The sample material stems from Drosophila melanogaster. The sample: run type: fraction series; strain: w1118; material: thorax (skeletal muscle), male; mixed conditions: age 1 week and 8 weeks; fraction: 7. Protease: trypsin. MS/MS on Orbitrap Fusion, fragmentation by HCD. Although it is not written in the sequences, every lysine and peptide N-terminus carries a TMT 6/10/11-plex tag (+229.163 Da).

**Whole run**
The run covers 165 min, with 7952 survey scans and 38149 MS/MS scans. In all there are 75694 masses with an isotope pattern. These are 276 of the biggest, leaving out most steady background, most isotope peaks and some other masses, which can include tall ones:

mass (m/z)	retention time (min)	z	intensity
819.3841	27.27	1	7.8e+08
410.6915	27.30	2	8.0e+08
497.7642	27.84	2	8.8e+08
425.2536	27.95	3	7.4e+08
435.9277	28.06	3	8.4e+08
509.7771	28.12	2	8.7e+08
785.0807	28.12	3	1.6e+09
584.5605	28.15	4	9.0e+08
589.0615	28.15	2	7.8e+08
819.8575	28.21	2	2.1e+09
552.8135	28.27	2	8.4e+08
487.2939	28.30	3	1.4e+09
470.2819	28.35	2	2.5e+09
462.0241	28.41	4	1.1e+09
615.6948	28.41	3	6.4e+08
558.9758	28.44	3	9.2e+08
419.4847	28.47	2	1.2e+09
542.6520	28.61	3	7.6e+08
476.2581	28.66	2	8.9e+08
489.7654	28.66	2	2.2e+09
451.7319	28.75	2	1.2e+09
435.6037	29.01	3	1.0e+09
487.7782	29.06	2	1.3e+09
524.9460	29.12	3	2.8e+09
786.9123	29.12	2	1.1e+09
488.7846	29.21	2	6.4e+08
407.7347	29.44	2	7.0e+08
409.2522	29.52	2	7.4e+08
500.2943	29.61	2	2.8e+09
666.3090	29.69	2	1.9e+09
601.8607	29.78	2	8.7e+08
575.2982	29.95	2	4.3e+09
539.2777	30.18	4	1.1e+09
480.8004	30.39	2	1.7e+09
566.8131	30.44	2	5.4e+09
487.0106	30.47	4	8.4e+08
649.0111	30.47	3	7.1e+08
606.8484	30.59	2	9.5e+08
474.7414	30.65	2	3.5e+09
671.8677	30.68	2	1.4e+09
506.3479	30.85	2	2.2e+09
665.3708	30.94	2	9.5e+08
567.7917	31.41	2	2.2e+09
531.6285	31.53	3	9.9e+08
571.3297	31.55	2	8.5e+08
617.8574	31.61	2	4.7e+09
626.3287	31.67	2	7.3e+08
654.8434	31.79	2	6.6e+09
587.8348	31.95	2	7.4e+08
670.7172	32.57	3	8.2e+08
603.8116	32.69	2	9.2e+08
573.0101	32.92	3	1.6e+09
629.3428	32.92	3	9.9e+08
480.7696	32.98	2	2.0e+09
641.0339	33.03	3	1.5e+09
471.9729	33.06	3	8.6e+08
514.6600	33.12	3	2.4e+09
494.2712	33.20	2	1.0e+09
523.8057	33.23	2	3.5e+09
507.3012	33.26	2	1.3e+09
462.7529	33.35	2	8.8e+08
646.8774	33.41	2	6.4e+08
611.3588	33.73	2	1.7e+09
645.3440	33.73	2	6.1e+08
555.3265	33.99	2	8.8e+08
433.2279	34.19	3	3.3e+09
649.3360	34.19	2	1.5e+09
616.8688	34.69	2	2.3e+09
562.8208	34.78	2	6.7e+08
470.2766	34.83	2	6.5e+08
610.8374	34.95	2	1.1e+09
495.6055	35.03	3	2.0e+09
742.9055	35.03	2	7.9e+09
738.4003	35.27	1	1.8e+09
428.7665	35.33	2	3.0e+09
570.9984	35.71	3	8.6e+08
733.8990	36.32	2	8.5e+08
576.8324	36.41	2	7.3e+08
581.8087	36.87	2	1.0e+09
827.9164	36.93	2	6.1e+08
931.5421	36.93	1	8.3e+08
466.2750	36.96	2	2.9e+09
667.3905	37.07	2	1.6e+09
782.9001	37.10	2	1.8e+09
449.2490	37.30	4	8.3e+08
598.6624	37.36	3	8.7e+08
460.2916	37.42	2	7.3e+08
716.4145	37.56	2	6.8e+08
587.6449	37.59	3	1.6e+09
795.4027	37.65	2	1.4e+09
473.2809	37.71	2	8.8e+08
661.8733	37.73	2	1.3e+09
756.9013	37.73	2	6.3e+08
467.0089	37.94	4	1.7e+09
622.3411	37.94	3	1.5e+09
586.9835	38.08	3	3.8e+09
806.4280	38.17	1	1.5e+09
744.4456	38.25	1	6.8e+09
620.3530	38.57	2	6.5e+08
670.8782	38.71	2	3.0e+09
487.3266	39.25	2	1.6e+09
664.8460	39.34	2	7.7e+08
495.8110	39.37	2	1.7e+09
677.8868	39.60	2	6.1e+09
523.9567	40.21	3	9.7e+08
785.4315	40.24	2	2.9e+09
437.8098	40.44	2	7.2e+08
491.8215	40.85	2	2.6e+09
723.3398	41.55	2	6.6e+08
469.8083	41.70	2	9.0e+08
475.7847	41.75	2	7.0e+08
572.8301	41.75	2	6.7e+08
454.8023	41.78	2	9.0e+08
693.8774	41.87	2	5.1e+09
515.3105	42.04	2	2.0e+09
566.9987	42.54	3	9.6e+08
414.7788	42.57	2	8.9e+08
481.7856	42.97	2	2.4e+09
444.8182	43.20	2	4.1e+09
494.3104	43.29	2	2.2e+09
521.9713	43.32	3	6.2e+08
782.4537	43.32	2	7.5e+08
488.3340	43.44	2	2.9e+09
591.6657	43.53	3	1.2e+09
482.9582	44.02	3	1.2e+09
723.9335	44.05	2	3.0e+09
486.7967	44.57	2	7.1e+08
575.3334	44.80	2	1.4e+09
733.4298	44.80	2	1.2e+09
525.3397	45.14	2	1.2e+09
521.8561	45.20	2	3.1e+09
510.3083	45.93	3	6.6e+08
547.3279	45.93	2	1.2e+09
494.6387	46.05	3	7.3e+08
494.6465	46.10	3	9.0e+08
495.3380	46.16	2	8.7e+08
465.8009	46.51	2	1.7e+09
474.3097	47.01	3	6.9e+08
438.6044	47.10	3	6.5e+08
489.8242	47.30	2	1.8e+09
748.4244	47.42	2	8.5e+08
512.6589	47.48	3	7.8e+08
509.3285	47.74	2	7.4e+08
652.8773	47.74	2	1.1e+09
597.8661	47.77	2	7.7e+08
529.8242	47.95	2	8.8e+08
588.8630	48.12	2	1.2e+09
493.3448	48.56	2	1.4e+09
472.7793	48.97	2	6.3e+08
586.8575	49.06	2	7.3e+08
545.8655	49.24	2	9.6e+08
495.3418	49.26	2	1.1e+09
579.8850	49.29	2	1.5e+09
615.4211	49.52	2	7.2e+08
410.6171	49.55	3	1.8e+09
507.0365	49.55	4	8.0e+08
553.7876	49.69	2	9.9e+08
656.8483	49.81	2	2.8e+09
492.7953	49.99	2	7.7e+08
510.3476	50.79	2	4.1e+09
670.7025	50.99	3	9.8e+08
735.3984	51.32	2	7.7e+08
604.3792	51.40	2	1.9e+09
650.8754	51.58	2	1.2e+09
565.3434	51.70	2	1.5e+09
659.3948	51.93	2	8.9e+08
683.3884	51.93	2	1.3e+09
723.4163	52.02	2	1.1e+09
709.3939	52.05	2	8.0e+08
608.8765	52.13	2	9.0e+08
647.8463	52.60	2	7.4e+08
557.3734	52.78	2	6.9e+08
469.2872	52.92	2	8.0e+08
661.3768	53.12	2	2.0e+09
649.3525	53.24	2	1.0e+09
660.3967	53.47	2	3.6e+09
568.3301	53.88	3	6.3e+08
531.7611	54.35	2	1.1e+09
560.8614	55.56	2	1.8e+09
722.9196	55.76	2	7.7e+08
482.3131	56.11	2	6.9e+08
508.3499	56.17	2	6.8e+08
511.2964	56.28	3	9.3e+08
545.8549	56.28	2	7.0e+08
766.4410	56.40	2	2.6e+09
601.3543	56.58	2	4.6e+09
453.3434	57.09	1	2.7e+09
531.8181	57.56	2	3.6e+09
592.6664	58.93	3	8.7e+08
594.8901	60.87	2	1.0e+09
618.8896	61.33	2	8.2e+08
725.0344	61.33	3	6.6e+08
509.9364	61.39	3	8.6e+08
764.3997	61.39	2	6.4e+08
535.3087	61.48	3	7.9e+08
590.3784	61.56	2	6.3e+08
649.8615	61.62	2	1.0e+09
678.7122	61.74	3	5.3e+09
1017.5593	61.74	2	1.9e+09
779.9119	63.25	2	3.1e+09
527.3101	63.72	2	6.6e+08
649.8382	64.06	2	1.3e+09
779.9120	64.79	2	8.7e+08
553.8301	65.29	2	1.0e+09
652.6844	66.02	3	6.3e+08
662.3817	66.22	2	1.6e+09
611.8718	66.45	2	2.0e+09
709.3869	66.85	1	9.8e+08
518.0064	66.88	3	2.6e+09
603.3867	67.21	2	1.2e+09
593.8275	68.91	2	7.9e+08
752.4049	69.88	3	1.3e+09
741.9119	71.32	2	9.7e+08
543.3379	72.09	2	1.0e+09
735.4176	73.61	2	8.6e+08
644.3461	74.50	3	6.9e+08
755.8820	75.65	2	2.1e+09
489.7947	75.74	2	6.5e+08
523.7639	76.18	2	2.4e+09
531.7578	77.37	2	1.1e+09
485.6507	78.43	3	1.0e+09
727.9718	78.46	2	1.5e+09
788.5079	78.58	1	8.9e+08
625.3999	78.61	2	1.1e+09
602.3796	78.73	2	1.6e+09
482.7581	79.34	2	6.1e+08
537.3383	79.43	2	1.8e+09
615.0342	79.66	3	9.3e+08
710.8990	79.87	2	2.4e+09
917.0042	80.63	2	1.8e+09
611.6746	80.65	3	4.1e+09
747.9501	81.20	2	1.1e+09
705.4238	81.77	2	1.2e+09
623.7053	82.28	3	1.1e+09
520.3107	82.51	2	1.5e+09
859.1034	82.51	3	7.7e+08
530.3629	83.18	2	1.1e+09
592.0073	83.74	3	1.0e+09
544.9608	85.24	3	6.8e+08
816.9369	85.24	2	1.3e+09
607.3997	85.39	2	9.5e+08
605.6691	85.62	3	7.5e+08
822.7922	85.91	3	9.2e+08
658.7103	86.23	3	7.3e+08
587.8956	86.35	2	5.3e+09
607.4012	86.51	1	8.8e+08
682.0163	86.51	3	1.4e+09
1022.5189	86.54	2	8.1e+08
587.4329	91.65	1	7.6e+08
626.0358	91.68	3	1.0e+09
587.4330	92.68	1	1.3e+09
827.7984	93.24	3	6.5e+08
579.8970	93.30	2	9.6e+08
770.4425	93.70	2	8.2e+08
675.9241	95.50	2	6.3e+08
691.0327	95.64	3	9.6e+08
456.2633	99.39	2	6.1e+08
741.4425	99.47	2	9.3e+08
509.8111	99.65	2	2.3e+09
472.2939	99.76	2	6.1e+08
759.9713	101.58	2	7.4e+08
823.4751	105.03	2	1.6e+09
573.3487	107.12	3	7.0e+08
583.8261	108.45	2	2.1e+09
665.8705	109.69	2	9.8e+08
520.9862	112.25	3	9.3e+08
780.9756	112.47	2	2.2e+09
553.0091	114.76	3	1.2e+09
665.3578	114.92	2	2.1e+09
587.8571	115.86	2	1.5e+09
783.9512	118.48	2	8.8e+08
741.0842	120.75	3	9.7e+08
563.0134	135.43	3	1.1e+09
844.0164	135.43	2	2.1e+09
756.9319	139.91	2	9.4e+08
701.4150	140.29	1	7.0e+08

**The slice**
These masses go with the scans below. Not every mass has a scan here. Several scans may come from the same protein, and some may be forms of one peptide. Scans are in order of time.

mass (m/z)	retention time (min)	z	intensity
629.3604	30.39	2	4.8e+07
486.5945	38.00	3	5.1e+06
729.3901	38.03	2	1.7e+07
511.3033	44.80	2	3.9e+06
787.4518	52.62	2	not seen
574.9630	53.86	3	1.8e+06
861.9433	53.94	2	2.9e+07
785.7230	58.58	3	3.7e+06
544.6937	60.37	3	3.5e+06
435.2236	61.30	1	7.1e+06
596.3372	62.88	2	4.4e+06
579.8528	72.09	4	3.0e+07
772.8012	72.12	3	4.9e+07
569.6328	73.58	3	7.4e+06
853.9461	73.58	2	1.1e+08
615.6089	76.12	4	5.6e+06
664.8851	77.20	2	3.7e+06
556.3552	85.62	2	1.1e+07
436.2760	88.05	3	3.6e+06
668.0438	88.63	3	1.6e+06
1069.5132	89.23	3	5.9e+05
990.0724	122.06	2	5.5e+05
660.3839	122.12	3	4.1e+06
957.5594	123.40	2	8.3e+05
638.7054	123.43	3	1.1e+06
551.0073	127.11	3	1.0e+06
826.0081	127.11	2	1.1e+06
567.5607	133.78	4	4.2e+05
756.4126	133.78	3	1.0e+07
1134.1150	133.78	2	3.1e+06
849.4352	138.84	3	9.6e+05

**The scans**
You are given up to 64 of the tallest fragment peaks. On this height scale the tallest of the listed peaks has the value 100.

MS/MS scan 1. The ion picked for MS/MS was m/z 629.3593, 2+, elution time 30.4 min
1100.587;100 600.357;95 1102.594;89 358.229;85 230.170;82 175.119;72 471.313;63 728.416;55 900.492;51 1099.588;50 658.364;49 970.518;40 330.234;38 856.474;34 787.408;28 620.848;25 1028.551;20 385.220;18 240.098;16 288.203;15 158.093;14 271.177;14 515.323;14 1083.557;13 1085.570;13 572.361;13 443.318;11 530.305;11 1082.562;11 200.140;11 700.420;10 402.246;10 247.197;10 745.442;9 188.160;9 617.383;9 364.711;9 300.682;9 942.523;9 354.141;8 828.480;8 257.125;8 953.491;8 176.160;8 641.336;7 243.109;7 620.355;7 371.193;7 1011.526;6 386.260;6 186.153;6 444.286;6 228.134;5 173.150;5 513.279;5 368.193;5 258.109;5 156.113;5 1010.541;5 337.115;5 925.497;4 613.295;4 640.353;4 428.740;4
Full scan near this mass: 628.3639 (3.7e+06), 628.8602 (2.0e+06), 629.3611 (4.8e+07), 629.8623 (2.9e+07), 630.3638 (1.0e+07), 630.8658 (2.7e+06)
Likeliest peptide: QLEQQNIR
Conf.: secure
Source protein: Dynactin subunit 1 (DCTN1-p150, P13496)
Peaks accounted for: y1-NH3 at 158.093; y1 at 175.119; NI-CO internal at 200.140; NI internal at 228.134; intact tag at 230.170; EQ-H2O internal at 240.098; QN internal at 243.109; QQ internal at 257.125; EQ internal at 258.109; y2-NH3 at 271.177; y2 at 288.203; a1 at 330.234; b1 at 358.229; LEQ internal at 371.193; y3-NH3 at 385.220; y3 at 402.246; a2 at 443.318; b2 at 471.313; y4-NH3 at 513.279; y4 at 530.305; a3 at 572.361; b3 at 600.357; prec-H2O²⁺ at 620.355; prec-NH3²⁺ at 620.848; y5-NH3 at 641.336; y5 at 658.364; a4 at 700.420; b4 at 728.416; y6 at 787.408; a5 at 828.480; b5 at 856.474; y7 at 900.492; a6 at 942.523; b6-NH3 at 953.491; b6 at 970.518

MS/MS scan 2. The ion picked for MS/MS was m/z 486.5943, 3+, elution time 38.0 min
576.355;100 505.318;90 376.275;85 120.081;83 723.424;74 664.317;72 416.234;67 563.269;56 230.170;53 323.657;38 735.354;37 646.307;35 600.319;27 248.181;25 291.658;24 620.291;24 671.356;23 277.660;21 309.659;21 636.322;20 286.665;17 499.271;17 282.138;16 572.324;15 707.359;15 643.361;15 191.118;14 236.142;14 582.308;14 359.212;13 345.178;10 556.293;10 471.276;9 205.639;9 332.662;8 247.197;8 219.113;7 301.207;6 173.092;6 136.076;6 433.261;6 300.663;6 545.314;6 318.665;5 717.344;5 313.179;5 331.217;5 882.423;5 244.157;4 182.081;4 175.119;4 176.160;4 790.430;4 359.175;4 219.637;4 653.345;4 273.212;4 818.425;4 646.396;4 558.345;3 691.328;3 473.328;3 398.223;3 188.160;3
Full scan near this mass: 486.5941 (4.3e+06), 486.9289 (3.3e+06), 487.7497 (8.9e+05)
Likeliest peptide: EGM(+15.99)TAFAEK
Conf.: secure
Source protein: Probable enoyl-CoA hydratase, mitochondrial (Echs1, Q7JR58)
Peaks accounted for: immonium F at 120.081; TA internal at 173.092; AF-CO internal at 191.118; AF internal at 219.113; intact tag at 230.170; y2-H2O²⁺ at 244.157; a1 at 331.217; b1 at 359.212; y1 at 376.275; b2-H2O at 398.223; b2 at 416.234; b3-CH4SO at 499.271; y2 at 505.318; y3-H2O at 558.345; b3 at 563.269; y3 at 576.355; b4-CH4SO at 600.319; a4 at 636.322; b4-H2O at 646.307; b4 at 664.317; b5-CH4SO at 671.356; a5 at 707.359; b5-H2O at 717.344; y4 at 723.424; b5 at 735.354; b6-CH4SO at 818.425; b6 at 882.423

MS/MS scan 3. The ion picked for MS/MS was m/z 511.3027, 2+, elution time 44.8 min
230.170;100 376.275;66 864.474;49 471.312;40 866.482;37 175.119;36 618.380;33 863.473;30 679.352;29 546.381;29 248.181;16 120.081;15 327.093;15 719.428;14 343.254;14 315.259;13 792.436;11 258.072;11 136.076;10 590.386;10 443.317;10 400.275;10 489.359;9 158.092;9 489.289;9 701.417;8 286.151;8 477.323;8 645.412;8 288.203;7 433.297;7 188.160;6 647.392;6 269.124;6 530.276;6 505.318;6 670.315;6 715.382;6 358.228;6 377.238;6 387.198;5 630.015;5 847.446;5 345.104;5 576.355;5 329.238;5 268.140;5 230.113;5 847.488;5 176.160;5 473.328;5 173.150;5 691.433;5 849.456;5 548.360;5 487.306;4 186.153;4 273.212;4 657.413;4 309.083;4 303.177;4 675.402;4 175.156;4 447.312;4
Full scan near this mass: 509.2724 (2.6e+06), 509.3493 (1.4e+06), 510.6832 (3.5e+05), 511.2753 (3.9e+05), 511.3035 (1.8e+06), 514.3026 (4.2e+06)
Likeliest peptide: IGAFTQR
Conf.: secure
Source protein: Sponge, isoform E (spg, Q9VAS8)
Peaks accounted for: immonium F at 120.081; y1-NH3 at 158.092; y1 at 175.119; intact tag at 230.170; y2-NH3 at 286.151; y2 at 303.177; a1 at 315.259; b1 at 343.254; y3-NH3 at 387.198; b2 at 400.275; a3 at 443.317; b3 at 471.312; a4 at 590.386; b4 at 618.380; y6 at 679.352; a5 at 691.433; b5-H2O at 701.417; b5 at 719.428; b6 at 847.488

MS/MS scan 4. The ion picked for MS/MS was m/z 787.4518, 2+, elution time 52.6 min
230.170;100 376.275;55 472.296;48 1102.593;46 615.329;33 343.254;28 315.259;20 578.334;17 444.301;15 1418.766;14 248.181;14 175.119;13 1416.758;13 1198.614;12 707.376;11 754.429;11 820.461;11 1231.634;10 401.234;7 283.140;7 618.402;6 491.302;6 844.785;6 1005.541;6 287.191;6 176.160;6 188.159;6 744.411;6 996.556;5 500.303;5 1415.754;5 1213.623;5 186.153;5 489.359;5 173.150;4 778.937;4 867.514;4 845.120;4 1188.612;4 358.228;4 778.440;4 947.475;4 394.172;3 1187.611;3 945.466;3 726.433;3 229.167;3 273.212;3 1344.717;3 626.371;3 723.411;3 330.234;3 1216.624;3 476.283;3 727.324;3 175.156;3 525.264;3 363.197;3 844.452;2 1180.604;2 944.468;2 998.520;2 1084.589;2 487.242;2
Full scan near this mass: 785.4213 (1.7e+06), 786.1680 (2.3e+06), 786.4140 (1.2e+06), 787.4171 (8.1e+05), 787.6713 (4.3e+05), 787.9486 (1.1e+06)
Likeliest peptide: IEPGQLESDK
Conf.: probable
Source protein: Protein kibra (kibra, Q9VFG8)
Peaks accounted for: intact tag at 230.170; PGQ internal at 283.140; a1 at 315.259; b1 at 343.254; y1 at 376.275; a2 at 444.301; b2 at 472.296; y2 at 491.302; PGQLE internal at 525.264; y3 at 578.334; b4 at 626.371; y4 at 707.376; a5 at 726.433; b5 at 754.429; prec-H2O²⁺ at 778.440; prec-NH3²⁺ at 778.937; y5 at 820.461; b6 at 867.514; b7 at 996.556; y7 at 1005.541; y8-H2O at 1084.589; y8 at 1102.593; b9-H2O at 1180.604; b9 at 1198.614; y9-H2O at 1213.623; y9 at 1231.634

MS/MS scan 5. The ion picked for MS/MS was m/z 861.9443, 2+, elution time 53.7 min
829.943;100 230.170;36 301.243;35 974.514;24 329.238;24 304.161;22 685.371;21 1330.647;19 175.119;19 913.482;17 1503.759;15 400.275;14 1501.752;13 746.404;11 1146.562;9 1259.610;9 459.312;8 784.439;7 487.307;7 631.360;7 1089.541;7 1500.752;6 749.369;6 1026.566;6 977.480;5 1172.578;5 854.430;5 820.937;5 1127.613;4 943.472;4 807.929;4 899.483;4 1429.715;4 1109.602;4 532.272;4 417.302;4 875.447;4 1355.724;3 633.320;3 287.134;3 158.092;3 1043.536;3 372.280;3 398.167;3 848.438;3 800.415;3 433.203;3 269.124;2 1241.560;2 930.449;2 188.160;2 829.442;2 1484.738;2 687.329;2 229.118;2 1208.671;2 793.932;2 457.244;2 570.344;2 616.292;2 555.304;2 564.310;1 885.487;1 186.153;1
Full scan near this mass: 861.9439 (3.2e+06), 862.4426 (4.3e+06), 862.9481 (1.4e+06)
Likeliest peptide: VASM(+15.99)DVELTVEER
Conf.: secure
Source protein: 14-3-3 protein epsilon (14-3-3epsilon, P92177)
Peaks accounted for: y1-NH3 at 158.092; y1 at 175.119; intact tag at 230.170; y2-NH3 at 287.134; a1 at 301.243; y2 at 304.161; b1 at 329.238; a2 at 372.280; b2 at 400.275; y3 at 433.203; a3 at 459.312; b3 at 487.307; y4 at 532.272; b4-CH4SO at 570.344; y5-NH3 at 616.292; y5 at 633.320; b5-CH4SO at 685.371; y6 at 746.404; b5 at 749.369; b6-CH4SO at 784.439; prec-CH4SO²⁺ at 829.943; b6 at 848.438; y7 at 875.447; b7-CH4SO at 913.482; y8 at 974.514; b7 at 977.480; b8-CH4SO at 1026.566; y9 at 1089.541; b9-CH4SO at 1127.613; y10-CH4SO at 1172.578; y11-CH4SO at 1259.610; y12-CH4SO at 1330.647; b11-CH4SO at 1355.724

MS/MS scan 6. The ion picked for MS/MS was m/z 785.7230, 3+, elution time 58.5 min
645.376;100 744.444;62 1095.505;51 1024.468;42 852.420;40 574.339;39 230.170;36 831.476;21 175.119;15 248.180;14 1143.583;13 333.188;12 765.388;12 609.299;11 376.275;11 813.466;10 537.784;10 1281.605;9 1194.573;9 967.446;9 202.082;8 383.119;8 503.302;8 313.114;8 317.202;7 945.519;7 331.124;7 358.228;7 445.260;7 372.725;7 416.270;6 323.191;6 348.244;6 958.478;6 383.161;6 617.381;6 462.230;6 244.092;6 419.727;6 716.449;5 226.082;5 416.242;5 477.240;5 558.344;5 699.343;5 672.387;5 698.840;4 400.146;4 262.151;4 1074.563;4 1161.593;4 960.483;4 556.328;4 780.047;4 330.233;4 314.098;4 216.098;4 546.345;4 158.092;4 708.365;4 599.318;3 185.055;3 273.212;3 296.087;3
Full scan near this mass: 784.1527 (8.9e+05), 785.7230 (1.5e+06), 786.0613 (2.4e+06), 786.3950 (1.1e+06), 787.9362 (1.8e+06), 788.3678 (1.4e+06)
Likeliest peptide: SVSAAVSNESVAGDSGVFEASR
Conf.: secure
Source protein: Protein kibra (kibra, Q9VFG8)
Peaks accounted for: y1-NH3 at 158.092; y1 at 175.119; SN internal at 202.082; NE-CO internal at 216.098; NE-H2O internal at 226.082; intact tag at 230.170; NE internal at 244.092; y2 at 262.151; SNE-H2O internal at 313.114; b1 at 317.202; SNE internal at 331.124; y3 at 333.188; b2 at 416.270; y4 at 462.230; b3 at 503.302; a4 at 546.345; b4-H2O at 556.328; b4 at 574.339; y5 at 609.299; a5 at 617.381; b5 at 645.376; y6 at 708.365; a6 at 716.449; b6 at 744.444; y7 at 765.388; prec-NH3³⁺ at 780.047; b7-H2O at 813.466; b7 at 831.476; y8 at 852.420; b8 at 945.519; y9 at 967.446; y10 at 1024.468; b9 at 1074.563; y11 at 1095.505; b10-H2O at 1143.583; b10 at 1161.593; y12 at 1194.573; y13 at 1281.605

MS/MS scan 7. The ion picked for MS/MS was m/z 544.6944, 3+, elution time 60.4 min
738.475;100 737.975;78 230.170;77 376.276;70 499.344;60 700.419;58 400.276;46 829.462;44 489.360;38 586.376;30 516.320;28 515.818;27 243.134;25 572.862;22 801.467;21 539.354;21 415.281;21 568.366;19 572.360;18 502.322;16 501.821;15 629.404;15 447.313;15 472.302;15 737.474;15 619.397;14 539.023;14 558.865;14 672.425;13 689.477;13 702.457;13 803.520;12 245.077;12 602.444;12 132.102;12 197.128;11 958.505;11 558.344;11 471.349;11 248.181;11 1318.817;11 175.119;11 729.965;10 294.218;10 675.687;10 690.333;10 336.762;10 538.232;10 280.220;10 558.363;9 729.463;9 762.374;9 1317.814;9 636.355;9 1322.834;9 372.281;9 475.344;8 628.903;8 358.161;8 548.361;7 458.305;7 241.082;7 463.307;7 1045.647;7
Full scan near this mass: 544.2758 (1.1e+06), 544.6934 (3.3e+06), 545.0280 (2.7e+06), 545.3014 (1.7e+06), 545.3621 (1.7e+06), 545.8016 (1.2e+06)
Likeliest peptide: KLENSLLK
Conf.: secure
Source protein: LD27322p (Dmel\CG6005, Q9VE12)
Peaks accounted for: intact tag at 230.170; b1²⁺ at 294.218; y1 at 376.276; b3²⁺ at 415.281; y2-H2O at 471.349; b4²⁺ at 472.302; y2 at 489.360; b5²⁺ at 515.818; b5²⁺ M+1 at 516.320; prec-NH3³⁺ at 539.023; prec-NH3³⁺ M+1 at 539.354; b6²⁺ at 572.360; b6²⁺ M+1 at 572.862; y3 at 602.444; b7²⁺ at 628.903; y4 at 689.477; y5 at 803.520; y7 at 1045.647

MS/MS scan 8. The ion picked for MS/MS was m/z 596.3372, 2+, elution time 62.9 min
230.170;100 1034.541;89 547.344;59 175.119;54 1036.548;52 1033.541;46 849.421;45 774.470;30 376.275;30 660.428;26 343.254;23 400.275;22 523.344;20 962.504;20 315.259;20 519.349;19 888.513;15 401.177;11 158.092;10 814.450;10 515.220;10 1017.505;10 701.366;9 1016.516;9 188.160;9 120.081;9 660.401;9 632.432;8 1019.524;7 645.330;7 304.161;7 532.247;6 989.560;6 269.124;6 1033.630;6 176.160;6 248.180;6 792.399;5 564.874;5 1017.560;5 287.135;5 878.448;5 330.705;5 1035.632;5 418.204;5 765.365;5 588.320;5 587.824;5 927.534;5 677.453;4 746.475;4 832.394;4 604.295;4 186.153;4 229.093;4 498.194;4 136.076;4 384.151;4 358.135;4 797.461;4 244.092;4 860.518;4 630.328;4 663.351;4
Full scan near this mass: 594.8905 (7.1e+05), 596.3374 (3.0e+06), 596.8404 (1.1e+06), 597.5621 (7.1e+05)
Likeliest peptide: LGFLNNER
Conf.: secure
Source protein: Uncharacterized protein, isoform B (EP(2)2054, A1Z9K0)
Peaks accounted for: immonium F at 120.081; y1-NH3 at 158.092; y1 at 175.119; NN internal at 229.093; intact tag at 230.170; NE internal at 244.092; y2-NH3 at 287.135; y2 at 304.161; a1 at 315.259; b1 at 343.254; NNE internal at 358.135; b2 at 400.275; y3-NH3 at 401.177; y3 at 418.204; y4-NH3 at 515.220; a3 at 519.349; y4 at 532.247; b3 at 547.344; prec-NH3²⁺ at 587.824; prec-NH3²⁺ M+1 at 588.320; a4 at 632.432; y5 at 645.330; b4 at 660.428; a5 at 746.475; b5 at 774.470; y6 at 792.399; y7-NH3 at 832.394; y7 at 849.421; a6 at 860.518; b6 at 888.513; a7 at 989.560; b7 at 1017.560

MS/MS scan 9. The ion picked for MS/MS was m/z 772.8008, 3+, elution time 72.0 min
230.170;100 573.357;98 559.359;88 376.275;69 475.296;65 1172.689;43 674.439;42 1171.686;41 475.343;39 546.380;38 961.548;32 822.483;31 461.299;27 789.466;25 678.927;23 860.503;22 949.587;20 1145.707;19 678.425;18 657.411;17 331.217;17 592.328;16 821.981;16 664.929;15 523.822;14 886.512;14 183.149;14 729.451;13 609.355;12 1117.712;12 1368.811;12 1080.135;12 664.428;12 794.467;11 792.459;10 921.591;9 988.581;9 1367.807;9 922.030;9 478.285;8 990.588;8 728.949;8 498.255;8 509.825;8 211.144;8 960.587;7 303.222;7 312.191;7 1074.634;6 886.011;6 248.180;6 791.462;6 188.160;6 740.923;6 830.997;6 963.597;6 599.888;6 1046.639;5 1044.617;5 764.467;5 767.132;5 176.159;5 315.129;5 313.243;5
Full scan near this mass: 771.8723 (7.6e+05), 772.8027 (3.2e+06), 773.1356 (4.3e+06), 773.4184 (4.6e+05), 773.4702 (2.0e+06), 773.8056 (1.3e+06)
Likeliest peptide: TFNKPVPITADQAVK
Conf.: secure
Source protein: Dolichyl-diphosphooligosaccharide--protein glycosyltransferase subunit 2 (OstDelta, Q7K110)
Peaks accounted for: PI-CO internal at 183.149; PI internal at 211.144; intact tag at 230.170; a1 at 303.222; PIT internal at 312.191; ADQ internal at 315.129; b1 at 331.217; y1 at 376.275; b4²⁺ at 475.296; y2 at 475.343; b2 at 478.285; PITAD internal at 498.255; b5²⁺ at 523.822; y3 at 546.380; b6²⁺ at 573.357; b3 at 592.328; y4-NH3 at 657.411; y4 at 674.439; b8²⁺ at 678.425; b8²⁺ M+1 at 678.927; b9²⁺ at 728.949; b9²⁺ M+1 at 729.451; b10²⁺ at 764.467; prec-NH3³⁺ at 767.132; y5 at 789.466; b11²⁺ at 821.981; b11²⁺ M+1 at 822.483; y6 at 860.503; b12²⁺ at 886.011; a4 at 921.591; b4 at 949.587; y7 at 961.548; b5 at 1046.639; y8 at 1074.634; a6 at 1117.712; b6 at 1145.707; y9 at 1171.686; y9 M+1 at 1172.689; y11 at 1367.807; y11 M+1 at 1368.811

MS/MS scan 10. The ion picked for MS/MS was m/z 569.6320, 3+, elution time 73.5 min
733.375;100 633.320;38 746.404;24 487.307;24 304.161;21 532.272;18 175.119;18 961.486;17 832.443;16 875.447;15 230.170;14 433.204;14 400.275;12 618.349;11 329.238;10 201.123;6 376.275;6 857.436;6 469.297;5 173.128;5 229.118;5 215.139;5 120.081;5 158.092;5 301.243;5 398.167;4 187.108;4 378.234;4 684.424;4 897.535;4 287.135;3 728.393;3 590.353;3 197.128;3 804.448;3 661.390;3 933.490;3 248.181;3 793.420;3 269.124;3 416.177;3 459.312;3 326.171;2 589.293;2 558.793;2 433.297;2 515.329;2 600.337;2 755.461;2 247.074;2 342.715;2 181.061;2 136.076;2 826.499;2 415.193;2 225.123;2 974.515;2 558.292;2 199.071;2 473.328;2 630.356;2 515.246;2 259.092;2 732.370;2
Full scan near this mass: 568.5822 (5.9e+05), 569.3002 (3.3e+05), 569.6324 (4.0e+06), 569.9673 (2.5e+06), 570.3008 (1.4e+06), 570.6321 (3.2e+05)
Relative to scan 5, the neutral mass is about 16.00 Da lighter. Shared peaks include that scan's y1, y2, y3, y4, y5, y6, y7 and y8. Moved by the same mass: scan 5's b5 to 733.375, b6 to 832.443, b7 to 961.486.
Likeliest peptide: VASMDVELTVEER
Conf.: secure
Source protein: 14-3-3 protein epsilon (14-3-3epsilon, P92177)
Peaks accounted for: y1-NH3 at 158.092; TV-CO internal at 173.128; y1 at 175.119; LT-H2O internal at 197.128; TV internal at 201.123; LT internal at 215.139; VE internal at 229.118; intact tag at 230.170; MD internal at 247.074; EE internal at 259.092; y2-NH3 at 287.135; a1 at 301.243; y2 at 304.161; b1 at 329.238; b2 at 400.275; y3-H2O at 415.193; y3-NH3 at 416.177; y3 at 433.204; a3 at 459.312; b3-H2O at 469.297; b3 at 487.307; y4-NH3 at 515.246; y4 at 532.272; a4 at 590.353; b4-H2O at 600.337; b4 at 618.349; y5 at 633.320; y6-H2O at 728.393; b5 at 733.375; y6 at 746.404; a6 at 804.448; b6 at 832.443; y7-H2O at 857.436; y7 at 875.447; a7 at 933.490; b7 at 961.486; y8 at 974.515

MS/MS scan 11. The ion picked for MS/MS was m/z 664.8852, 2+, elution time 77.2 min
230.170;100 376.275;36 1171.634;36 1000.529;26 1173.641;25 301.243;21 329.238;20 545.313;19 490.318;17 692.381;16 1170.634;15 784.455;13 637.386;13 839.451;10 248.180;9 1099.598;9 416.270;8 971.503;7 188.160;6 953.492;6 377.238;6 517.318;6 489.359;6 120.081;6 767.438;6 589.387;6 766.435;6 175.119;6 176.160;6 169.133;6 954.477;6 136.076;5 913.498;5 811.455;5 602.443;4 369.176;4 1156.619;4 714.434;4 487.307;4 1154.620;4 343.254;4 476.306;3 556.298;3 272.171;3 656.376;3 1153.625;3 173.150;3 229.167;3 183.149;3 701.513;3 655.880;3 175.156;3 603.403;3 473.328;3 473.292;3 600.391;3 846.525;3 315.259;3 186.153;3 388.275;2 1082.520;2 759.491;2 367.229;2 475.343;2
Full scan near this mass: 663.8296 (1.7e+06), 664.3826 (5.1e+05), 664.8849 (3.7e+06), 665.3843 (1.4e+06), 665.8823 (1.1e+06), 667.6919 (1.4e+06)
Likeliest peptide: VSEFFNK
Conf.: secure
Source protein: LD27322p (Dmel\CG6005, Q9VE12)
Peaks accounted for: immonium F at 120.081; intact tag at 230.170; a1 at 301.243; b1 at 329.238; y1 at 376.275; a2 at 388.275; b2 at 416.270; y2-NH3 at 473.292; y2 at 490.318; a3 at 517.318; b3 at 545.313; y3 at 637.386; prec-H2O²⁺ at 655.880; prec-NH3²⁺ at 656.376; b4 at 692.381; y4 at 784.455; a5 at 811.455; b5 at 839.451; y5 at 913.498; b6 at 953.492; y6 at 1000.529

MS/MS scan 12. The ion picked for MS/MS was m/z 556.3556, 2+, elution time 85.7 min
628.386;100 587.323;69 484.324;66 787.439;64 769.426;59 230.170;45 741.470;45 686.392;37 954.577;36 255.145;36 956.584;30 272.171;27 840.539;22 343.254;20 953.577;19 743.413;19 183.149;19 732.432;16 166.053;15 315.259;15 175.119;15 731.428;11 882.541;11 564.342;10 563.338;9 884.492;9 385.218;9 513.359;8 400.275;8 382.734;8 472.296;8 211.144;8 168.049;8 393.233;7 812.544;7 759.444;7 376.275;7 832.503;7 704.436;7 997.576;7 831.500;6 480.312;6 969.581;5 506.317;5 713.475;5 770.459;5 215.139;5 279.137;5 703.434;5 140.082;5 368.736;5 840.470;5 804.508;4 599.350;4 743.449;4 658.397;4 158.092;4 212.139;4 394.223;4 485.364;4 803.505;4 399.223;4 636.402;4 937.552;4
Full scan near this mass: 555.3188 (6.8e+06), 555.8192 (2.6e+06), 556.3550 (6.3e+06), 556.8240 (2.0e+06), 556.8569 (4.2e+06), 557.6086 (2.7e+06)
Likeliest peptide: LGLDLVPR
Conf.: secure
Source protein: Sponge, isoform E (spg, Q9VAS8)
Peaks accounted for: y1-NH3 at 158.092; y1 at 175.119; intact tag at 230.170; y2-NH3 at 255.145; y2 at 272.171; a1 at 315.259; b1 at 343.254; GLDL internal at 399.223; b2 at 400.275; y4 at 484.324; a3 at 485.364; b3 at 513.359; y5 at 599.350; b4 at 628.386; a5 at 713.475; b5 at 741.470; a6 at 812.544; b6 at 840.539

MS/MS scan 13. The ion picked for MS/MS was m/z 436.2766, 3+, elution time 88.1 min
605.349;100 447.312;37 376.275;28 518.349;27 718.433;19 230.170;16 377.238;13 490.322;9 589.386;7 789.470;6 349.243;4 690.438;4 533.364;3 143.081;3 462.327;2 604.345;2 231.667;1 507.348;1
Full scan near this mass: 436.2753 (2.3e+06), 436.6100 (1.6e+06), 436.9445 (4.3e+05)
Likeliest peptide: FIDIAAAK
Conf.: secure
Source protein: LD25575p (P58IPK, Q9VHA8)
Peaks accounted for: AA internal at 143.081; intact tag at 230.170; a1 at 349.243; y1 at 376.275; b1 at 377.238; y2 at 447.312; a2 at 462.327; b2 at 490.322; y3 at 518.349; y4 at 589.386; b3 at 605.349; a4 at 690.438; b4 at 718.433; b5 at 789.470

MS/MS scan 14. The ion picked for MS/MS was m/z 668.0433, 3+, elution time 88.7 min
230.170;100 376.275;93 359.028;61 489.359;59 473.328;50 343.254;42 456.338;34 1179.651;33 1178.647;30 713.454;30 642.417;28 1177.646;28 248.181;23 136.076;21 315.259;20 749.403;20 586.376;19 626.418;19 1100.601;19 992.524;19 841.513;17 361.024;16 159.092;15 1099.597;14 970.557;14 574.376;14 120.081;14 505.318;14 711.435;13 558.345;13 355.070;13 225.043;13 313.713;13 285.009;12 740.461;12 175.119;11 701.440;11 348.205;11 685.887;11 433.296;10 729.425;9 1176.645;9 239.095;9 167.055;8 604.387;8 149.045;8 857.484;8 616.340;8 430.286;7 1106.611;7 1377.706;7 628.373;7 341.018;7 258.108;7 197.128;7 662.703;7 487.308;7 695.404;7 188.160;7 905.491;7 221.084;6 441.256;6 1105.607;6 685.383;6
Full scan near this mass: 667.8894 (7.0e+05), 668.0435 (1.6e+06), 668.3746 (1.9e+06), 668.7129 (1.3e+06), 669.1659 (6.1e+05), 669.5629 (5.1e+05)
Likeliest peptide: LLWAQEEYNHLK
Conf.: secure
Source protein: Protein kibra (kibra, Q9VFG8)
Peaks accounted for: immonium Y at 136.076; immonium W at 159.092; intact tag at 230.170; y3²⁺ at 313.713; a1 at 315.259; b1 at 343.254; y1 at 376.275; b2 at 456.338; y2 at 489.359; y3 at 626.418; b3 at 642.417; b4 at 713.454; y4 at 740.461; b5 at 841.513; b6 at 970.557; b7 at 1099.597; b7 M+1 at 1100.601

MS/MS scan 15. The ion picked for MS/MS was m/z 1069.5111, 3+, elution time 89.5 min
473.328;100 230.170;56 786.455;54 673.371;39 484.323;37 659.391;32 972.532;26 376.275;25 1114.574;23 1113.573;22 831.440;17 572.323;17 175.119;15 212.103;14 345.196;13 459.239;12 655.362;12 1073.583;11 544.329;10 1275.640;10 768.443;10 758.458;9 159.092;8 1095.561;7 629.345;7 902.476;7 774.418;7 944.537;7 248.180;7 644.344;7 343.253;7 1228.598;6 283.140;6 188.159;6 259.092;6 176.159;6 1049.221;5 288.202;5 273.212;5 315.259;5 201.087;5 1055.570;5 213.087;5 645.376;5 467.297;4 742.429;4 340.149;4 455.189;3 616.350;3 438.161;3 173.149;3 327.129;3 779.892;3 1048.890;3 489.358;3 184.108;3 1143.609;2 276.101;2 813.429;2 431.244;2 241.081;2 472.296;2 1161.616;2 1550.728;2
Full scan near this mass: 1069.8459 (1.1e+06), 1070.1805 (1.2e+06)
Likeliest peptide: DNLTLWTSDM(+15.99)QAEEVDPNAGDGEPK
Conf.: secure
Source protein: 14-3-3 protein epsilon (14-3-3epsilon, P92177)
Peaks accounted for: immonium W at 159.092; PN-CO internal at 184.108; AE internal at 201.087; PN internal at 212.103; DP internal at 213.087; intact tag at 230.170; EE-H2O internal at 241.081; EE internal at 259.092; M(+15.99)Q internal at 276.101; PNA internal at 283.140; DPN internal at 327.129; b1 at 345.196; y1 at 376.275; a2 at 431.244; PNAGD internal at 455.189; b2 at 459.239; y2 at 473.328; a3 at 544.329; b3 at 572.323; a4 at 645.376; b4-H2O at 655.362; y4 at 659.391; b4 at 673.371; a5 at 758.458; b5-H2O at 768.443; y5 at 774.418; b5 at 786.455; y6-H2O at 813.429; y6 at 831.440; y7 at 902.476; a6 at 944.537; b6 at 972.532; b7-H2O at 1055.570; b7 at 1073.583; y9-H2O at 1095.561; y9 at 1113.573; y9 M+1 at 1114.574; y10 at 1228.598; b9 at 1275.640; b11 at 1550.728

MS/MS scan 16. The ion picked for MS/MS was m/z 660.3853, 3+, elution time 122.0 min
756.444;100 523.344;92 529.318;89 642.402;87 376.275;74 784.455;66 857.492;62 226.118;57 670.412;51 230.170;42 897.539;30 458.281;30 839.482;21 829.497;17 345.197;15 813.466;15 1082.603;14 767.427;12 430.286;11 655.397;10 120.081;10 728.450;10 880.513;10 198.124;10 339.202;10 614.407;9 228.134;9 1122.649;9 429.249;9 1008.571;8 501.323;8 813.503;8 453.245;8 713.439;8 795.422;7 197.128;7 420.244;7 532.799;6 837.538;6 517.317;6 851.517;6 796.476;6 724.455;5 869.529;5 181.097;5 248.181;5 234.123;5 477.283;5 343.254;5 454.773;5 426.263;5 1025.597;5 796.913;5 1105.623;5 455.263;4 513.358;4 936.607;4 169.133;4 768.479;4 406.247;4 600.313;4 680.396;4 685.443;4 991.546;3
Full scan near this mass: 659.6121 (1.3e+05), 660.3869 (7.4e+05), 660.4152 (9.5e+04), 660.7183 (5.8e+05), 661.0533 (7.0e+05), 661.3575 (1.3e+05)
Likeliest peptide: DLALNTPQLNFFK
Conf.: secure
Source protein: Ankyrin repeat and KH domain-containing protein mask (mask, Q9VCA8)
Peaks accounted for: immonium F at 120.081; PQ-CO internal at 198.124; PQ internal at 226.118; LN internal at 228.134; intact tag at 230.170; PQL internal at 339.202; b1 at 345.197; y1 at 376.275; a2 at 430.286; PQLN internal at 453.245; b2 at 458.281; a3 at 501.323; y2 at 523.344; b3 at 529.318; PQLNF internal at 600.313; a4 at 614.407; b4 at 642.402; y3 at 670.412; a5 at 728.450; b5 at 756.444; y4-NH3 at 767.427; y4 at 784.455; a6 at 829.497; b6-H2O at 839.482; b6 at 857.492; y5-NH3 at 880.513; y5 at 897.539; y6-NH3 at 1008.571; y6 at 1025.597; b8 at 1082.603; y7-NH3 at 1105.623; y7 at 1122.649

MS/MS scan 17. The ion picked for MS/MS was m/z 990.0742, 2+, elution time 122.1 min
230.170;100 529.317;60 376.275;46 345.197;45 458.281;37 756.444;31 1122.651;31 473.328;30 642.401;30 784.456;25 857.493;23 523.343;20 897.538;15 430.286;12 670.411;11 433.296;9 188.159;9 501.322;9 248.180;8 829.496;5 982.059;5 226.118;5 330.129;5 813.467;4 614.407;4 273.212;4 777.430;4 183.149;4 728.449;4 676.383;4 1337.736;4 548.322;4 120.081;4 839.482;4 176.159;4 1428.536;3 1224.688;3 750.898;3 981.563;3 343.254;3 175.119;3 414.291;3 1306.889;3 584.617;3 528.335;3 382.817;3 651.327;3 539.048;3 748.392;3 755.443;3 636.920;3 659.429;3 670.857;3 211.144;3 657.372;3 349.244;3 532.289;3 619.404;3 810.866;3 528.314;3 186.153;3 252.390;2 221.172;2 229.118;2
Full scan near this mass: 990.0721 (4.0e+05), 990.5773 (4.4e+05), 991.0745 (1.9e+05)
Same neutral mass as scan 16, at another charge and at about the same time. Recurring here: that scan's b5, b6, y1, y2, y3, y4, y5 and y7.
Likeliest peptide: DLALNTPQLNFFK
Conf.: secure
Source protein: Ankyrin repeat and KH domain-containing protein mask (mask, Q9VCA8)
Peaks accounted for: immonium F at 120.081; PQ internal at 226.118; intact tag at 230.170; b1 at 345.197; y1 at 376.275; a2 at 430.286; b2 at 458.281; a3 at 501.322; y2 at 523.343; b3 at 529.317; a4 at 614.407; b4 at 642.401; y3 at 670.411; a5 at 728.449; b5 at 756.444; y4 at 784.456; a6 at 829.496; b6-H2O at 839.482; b6 at 857.493; y5 at 897.538; prec-NH3²⁺ at 981.563; prec-NH3²⁺ M+1 at 982.059; y7 at 1122.651; y9 at 1337.736

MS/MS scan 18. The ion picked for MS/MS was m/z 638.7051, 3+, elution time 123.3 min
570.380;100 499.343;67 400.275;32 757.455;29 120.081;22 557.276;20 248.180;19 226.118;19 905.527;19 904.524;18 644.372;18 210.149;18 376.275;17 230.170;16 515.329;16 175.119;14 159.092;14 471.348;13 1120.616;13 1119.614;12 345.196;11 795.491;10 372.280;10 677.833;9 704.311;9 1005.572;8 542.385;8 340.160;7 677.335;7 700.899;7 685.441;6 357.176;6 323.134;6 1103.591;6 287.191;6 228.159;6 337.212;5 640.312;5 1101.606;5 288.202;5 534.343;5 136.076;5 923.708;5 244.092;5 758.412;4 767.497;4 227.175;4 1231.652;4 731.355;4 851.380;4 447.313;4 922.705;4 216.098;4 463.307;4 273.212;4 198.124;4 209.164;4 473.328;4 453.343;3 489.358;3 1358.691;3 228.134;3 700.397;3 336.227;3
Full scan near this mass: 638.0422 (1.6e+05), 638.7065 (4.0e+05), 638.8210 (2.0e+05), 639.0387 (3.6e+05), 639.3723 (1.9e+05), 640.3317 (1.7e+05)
Likeliest peptide: GLVAPQNTFLENIIR
Conf.: secure
Source protein: Potassium voltage-gated channel protein eag (eag, Q02280)
Peaks accounted for: immonium F at 120.081; y1 at 175.119; PQ-CO internal at 198.124; NT internal at 216.098; PQ internal at 226.118; II internal at 227.175; NI internal at 228.134; intact tag at 230.170; EN internal at 244.092; b1 at 287.191; y2 at 288.202; PQN internal at 340.160; LEN internal at 357.176; a2 at 372.280; b2 at 400.275; a3 at 471.348; b3 at 499.343; y4 at 515.329; a4 at 542.385; b4 at 570.380; y5 at 644.372; y6 at 757.455; a6 at 767.497; b6 at 795.491; y7 at 904.524; y7 M+1 at 905.527; y8 at 1005.572; y9-H2O at 1101.606; y9 at 1119.614; y9 M+1 at 1120.616

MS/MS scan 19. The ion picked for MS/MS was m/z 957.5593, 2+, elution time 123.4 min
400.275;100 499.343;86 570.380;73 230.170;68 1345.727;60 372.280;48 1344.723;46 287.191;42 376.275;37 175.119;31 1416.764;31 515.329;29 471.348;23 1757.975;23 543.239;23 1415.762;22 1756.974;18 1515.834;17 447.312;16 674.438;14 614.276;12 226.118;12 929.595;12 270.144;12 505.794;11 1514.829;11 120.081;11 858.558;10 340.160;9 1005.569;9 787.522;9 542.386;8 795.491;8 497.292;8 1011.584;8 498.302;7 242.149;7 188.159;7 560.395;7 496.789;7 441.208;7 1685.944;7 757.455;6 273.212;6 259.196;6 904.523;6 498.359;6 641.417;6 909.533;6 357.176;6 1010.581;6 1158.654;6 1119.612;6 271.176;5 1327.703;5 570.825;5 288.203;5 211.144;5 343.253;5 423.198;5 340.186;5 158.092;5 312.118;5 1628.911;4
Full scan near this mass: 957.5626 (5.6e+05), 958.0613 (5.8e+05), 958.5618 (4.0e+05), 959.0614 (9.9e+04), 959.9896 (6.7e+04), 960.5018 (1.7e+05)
Same neutral mass as scan 18, at another charge and at about the same time. Recurring here: scan 18's b6, y1, y2, y4, y6, y7, y8 and y9.
Likeliest peptide: GLVAPQNTFLENIIR
Conf.: probable
Source protein: Potassium voltage-gated channel protein eag (eag, Q02280)
Peaks accounted for: immonium F at 120.081; y1-NH3 at 158.092; y1 at 175.119; PQ internal at 226.118; intact tag at 230.170; a1 at 259.196; y2-NH3 at 271.176; b1 at 287.191; y2 at 288.203; PQN internal at 340.160; LEN internal at 357.176; a2 at 372.280; b2 at 400.275; PQNT internal at 441.208; a3 at 471.348; y4-NH3 at 498.302; b3 at 499.343; y4 at 515.329; a4 at 542.386; b4 at 570.380; y6 at 757.455; b6 at 795.491; y7 at 904.523; b7 at 909.533; y8 at 1005.569; b8 at 1010.581; y9 at 1119.612; y11-NH3 at 1327.703; y11 at 1344.723; y11 M+1 at 1345.727; y12 at 1415.762; y12 M+1 at 1416.764; y13 at 1514.829; y13 M+1 at 1515.834

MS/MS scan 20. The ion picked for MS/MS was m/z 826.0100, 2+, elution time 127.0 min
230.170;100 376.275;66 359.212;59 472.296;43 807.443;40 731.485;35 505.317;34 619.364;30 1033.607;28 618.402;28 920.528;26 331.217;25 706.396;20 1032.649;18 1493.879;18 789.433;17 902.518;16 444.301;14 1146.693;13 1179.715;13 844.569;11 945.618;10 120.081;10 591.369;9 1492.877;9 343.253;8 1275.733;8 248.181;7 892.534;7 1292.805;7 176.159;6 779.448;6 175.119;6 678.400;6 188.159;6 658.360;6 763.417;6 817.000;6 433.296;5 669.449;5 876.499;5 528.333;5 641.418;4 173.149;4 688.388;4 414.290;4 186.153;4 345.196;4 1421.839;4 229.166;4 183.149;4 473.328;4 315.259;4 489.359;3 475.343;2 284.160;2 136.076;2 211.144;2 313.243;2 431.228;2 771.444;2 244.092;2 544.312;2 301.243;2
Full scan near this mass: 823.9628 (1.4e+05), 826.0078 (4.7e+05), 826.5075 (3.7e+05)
Likeliest peptide: ELFSTILLEK
Conf.: secure
Source protein: Sponge, isoform E (spg, Q9VAS8)
Peaks accounted for: immonium F at 120.081; intact tag at 230.170; a1 at 331.217; b1 at 359.212; y1 at 376.275; a2 at 444.301; b2 at 472.296; y2 at 505.317; a3 at 591.369; y3 at 618.402; b3 at 619.364; a4 at 678.400; b4-H2O at 688.388; b4 at 706.396; y4 at 731.485; a5 at 779.448; b5-H2O at 789.433; b5 at 807.443; prec-H2O²⁺ at 817.000; y5 at 844.569; a6 at 892.534; b6-H2O at 902.518; b6 at 920.528; y6 at 945.618; y7 at 1032.649; b7 at 1033.607; b8 at 1146.693; y8 at 1179.715; b9 at 1275.733; y9 at 1292.805

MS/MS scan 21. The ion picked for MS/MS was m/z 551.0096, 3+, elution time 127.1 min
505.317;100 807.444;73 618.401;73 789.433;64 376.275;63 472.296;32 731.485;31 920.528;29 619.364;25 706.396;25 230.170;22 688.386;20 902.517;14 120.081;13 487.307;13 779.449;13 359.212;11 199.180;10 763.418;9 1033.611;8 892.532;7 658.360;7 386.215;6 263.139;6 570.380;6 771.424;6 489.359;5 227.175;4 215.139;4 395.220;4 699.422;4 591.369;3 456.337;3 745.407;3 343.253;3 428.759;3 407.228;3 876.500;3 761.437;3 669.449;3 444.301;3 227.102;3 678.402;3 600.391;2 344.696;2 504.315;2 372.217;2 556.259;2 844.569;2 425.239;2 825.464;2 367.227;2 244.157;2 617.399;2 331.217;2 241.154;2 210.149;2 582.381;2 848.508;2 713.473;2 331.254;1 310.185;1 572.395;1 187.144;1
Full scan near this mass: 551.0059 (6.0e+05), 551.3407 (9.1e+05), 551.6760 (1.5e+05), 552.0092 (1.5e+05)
The same neutral mass as scan 20, in a different charge state and at about the same time. Recurring here: scan 20's b5, b6, b7, y1, y2, y3, y4 and y5.
Likeliest peptide: ELFSTILLEK
Conf.: secure
Source protein: Sponge, isoform E (spg, Q9VAS8)
Peaks accounted for: immonium F at 120.081; TI-CO internal at 187.144; IL-CO internal at 199.180; TI internal at 215.139; IL internal at 227.175; intact tag at 230.170; y2-H2O²⁺ at 244.157; a1 at 331.217; b1 at 359.212; y1 at 376.275; a2 at 444.301; b2 at 472.296; y2-H2O at 487.307; y2 at 505.317; a3 at 591.369; y3-H2O at 600.391; y3 at 618.401; b3 at 619.364; a4 at 678.402; b4-H2O at 688.386; b4 at 706.396; y4-H2O at 713.473; y4 at 731.485; a5 at 779.449; b5-H2O at 789.433; b5 at 807.444; y5 at 844.569; a6 at 892.532; b6-H2O at 902.517; b6 at 920.528; b7 at 1033.611

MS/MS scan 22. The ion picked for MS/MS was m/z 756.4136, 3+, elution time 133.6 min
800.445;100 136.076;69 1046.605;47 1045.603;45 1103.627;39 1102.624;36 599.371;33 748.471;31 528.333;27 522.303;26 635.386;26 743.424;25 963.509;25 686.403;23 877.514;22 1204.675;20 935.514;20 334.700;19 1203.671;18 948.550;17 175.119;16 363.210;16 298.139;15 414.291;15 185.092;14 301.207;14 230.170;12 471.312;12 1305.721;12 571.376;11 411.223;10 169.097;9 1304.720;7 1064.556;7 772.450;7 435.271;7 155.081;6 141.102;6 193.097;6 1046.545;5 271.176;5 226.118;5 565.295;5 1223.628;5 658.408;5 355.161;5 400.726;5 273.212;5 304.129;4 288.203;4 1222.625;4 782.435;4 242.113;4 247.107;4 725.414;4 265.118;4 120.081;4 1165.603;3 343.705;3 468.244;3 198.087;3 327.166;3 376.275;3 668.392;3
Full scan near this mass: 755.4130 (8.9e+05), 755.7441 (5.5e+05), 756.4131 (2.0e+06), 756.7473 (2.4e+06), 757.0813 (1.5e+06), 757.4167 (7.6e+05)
Likeliest peptide: ALGGASGGYTTGPAELISFLR
Conf.: secure
Source protein: 2-amino-3-ketobutyrate coenzyme A ligase, mitochondrial (Gcat, Q9VTN9)
Peaks accounted for: immonium F at 120.081; immonium Y at 136.076; PA-CO internal at 141.102; GP internal at 155.081; PA internal at 169.097; y1 at 175.119; GPA internal at 226.118; intact tag at 230.170; YT-H2O internal at 247.107; YT internal at 265.118; y2-NH3 at 271.176; a1 at 273.212; y2 at 288.203; PAE internal at 298.139; b1 at 301.207; TGPA internal at 327.166; GPAE internal at 355.161; PAEL internal at 411.223; b2 at 414.291; y3 at 435.271; b3 at 471.312; y4 at 522.303; b4 at 528.333; a5 at 571.376; b5 at 599.371; y5 at 635.386; a6 at 658.408; b6-H2O at 668.392; b6 at 686.403; b7-H2O at 725.414; b7 at 743.424; y6 at 748.471; a8 at 772.450; b8-H2O at 782.435; b8 at 800.445; y7 at 877.514; a9 at 935.514; y8 at 948.550; b9 at 963.509; y9 at 1045.603; b10-H2O at 1046.545; y9 M+1 at 1046.605; b10 at 1064.556; y10 at 1102.624; y10 M+1 at 1103.627; b11 at 1165.603; y11 at 1203.671; y11 M+1 at 1204.675; b12 at 1222.625; b12 M+1 at 1223.628; y12 at 1304.720; y12 M+1 at 1305.721

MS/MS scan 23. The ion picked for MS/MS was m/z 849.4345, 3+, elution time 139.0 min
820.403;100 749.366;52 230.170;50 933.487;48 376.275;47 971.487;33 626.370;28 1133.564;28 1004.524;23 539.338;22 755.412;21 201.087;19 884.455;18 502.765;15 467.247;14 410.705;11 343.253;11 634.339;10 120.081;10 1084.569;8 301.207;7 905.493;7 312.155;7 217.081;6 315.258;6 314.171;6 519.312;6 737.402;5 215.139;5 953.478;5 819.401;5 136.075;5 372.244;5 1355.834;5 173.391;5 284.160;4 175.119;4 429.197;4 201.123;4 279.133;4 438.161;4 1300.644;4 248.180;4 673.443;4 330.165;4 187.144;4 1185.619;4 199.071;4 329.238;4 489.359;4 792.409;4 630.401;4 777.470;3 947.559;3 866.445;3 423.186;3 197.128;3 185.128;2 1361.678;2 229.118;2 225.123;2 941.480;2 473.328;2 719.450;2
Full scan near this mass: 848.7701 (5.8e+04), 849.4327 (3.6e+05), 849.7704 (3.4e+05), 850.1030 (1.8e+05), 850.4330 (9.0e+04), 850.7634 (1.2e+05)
Likeliest peptide: AAFDDAIAELDTLSEESYK
Conf.: secure
Source protein: 14-3-3 protein epsilon (14-3-3epsilon, P92177)
Peaks accounted for: immonium F at 120.081; immonium Y at 136.075; AI internal at 185.128; TL-CO internal at 187.144; TL-H2O internal at 197.128; DT-H2O internal at 199.071; AE internal at 201.087; LS internal at 201.123; TL internal at 215.139; DT internal at 217.081; LD internal at 229.118; intact tag at 230.170; b1 at 301.207; LDT-H2O internal at 312.155; IAE internal at 314.171; LDT internal at 330.165; b2 at 372.244; y1 at 376.275; AELD internal at 429.197; b3 at 519.312; y2 at 539.338; y3 at 626.370; b4 at 634.339; y4-H2O at 737.402; b5 at 749.366; y4 at 755.412; a6 at 792.409; b6 at 820.403; y5-H2O at 866.445; y5 at 884.455; a7 at 905.493; b7 at 933.487; y6-H2O at 953.478; y6 at 971.487; b8 at 1004.524; y7 at 1084.569; b9 at 1133.564; y8 at 1185.619; y9 at 1300.644; b11 at 1361.678

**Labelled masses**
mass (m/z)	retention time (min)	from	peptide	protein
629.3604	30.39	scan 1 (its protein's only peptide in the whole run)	QLEQQNIR	DCTN1-p150 (rests on one peptide)
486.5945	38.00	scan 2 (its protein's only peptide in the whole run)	EGM(+15.99)TAFAEK	Echs1 (rests on one peptide)
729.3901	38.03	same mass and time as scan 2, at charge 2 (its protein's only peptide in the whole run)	EGM(+15.99)TAFAEK	Echs1 (rests on one peptide)
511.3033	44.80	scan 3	IGAFTQR	spg
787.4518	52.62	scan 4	IEPGQLESDK	kibra
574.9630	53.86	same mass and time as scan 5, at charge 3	VASM(+15.99)DVELTVEER	14-3-3epsilon
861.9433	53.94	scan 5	VASM(+15.99)DVELTVEER	14-3-3epsilon
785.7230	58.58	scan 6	SVSAAVSNESVAGDSGVFEASR	kibra
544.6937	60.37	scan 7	KLENSLLK	LD27322p (Q9VE12)
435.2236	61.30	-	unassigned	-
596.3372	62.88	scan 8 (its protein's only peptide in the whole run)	LGFLNNER	Uncharacterized protein, isoform B (A1Z9K0) (rests on one peptide)
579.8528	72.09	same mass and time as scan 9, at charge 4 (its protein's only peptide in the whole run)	TFNKPVPITADQAVK	OstDelta (rests on one peptide)
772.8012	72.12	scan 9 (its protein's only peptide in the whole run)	TFNKPVPITADQAVK	OstDelta (rests on one peptide)
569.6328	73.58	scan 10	VASMDVELTVEER	14-3-3epsilon
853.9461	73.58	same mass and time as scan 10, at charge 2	VASMDVELTVEER	14-3-3epsilon
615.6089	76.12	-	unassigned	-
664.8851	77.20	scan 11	VSEFFNK	LD27322p (Q9VE12)
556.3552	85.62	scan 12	LGLDLVPR	spg
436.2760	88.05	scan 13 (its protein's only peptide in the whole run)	FIDIAAAK	P58IPK (rests on one peptide)
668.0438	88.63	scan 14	LLWAQEEYNHLK	kibra
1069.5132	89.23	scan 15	DNLTLWTSDM(+15.99)QAEEVDPNAGDGEPK	14-3-3epsilon
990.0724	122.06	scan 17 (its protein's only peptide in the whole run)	DLALNTPQLNFFK	mask (rests on one peptide)
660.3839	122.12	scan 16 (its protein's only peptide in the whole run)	DLALNTPQLNFFK	mask (rests on one peptide)
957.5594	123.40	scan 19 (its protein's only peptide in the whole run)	GLVAPQNTFLENIIR	eag (rests on one peptide)
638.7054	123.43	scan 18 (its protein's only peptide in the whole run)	GLVAPQNTFLENIIR	eag (rests on one peptide)
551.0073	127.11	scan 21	ELFSTILLEK	spg
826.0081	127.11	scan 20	ELFSTILLEK	spg
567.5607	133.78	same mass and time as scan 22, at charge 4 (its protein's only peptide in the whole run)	ALGGASGGYTTGPAELISFLR	Gcat (rests on one peptide)
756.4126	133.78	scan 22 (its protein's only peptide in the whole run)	ALGGASGGYTTGPAELISFLR	Gcat (rests on one peptide)
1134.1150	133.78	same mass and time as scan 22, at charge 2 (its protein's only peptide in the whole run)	ALGGASGGYTTGPAELISFLR	Gcat (rests on one peptide)
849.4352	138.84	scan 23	AAFDDAIAELDTLSEESYK	14-3-3epsilon

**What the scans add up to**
- Scans 3, 12, 20 and 21: 3 peptides of Sponge, isoform E (spg, Q9VAS8). These scans cover residues 144-151, 1145-1154 and 1365-1371 of its 2187 residues.
- Scans 4, 6 and 14: 3 peptides of Protein kibra (kibra, Q9VFG8). These scans cover residues 169-180, 365-374 and 663-684 of its 1288 residues.
- Scans 5, 10, 15 and 23: 3 peptides of 14-3-3 protein epsilon (14-3-3epsilon, P92177). These scans cover residues 30-42, 197-215 and 226-250 of its 262 residues.
- Scans 7 and 11: 2 peptides of LD27322p (Dmel\CG6005, Q9VE12). These scans cover residues 85-92 and 107-113 of its 324 residues.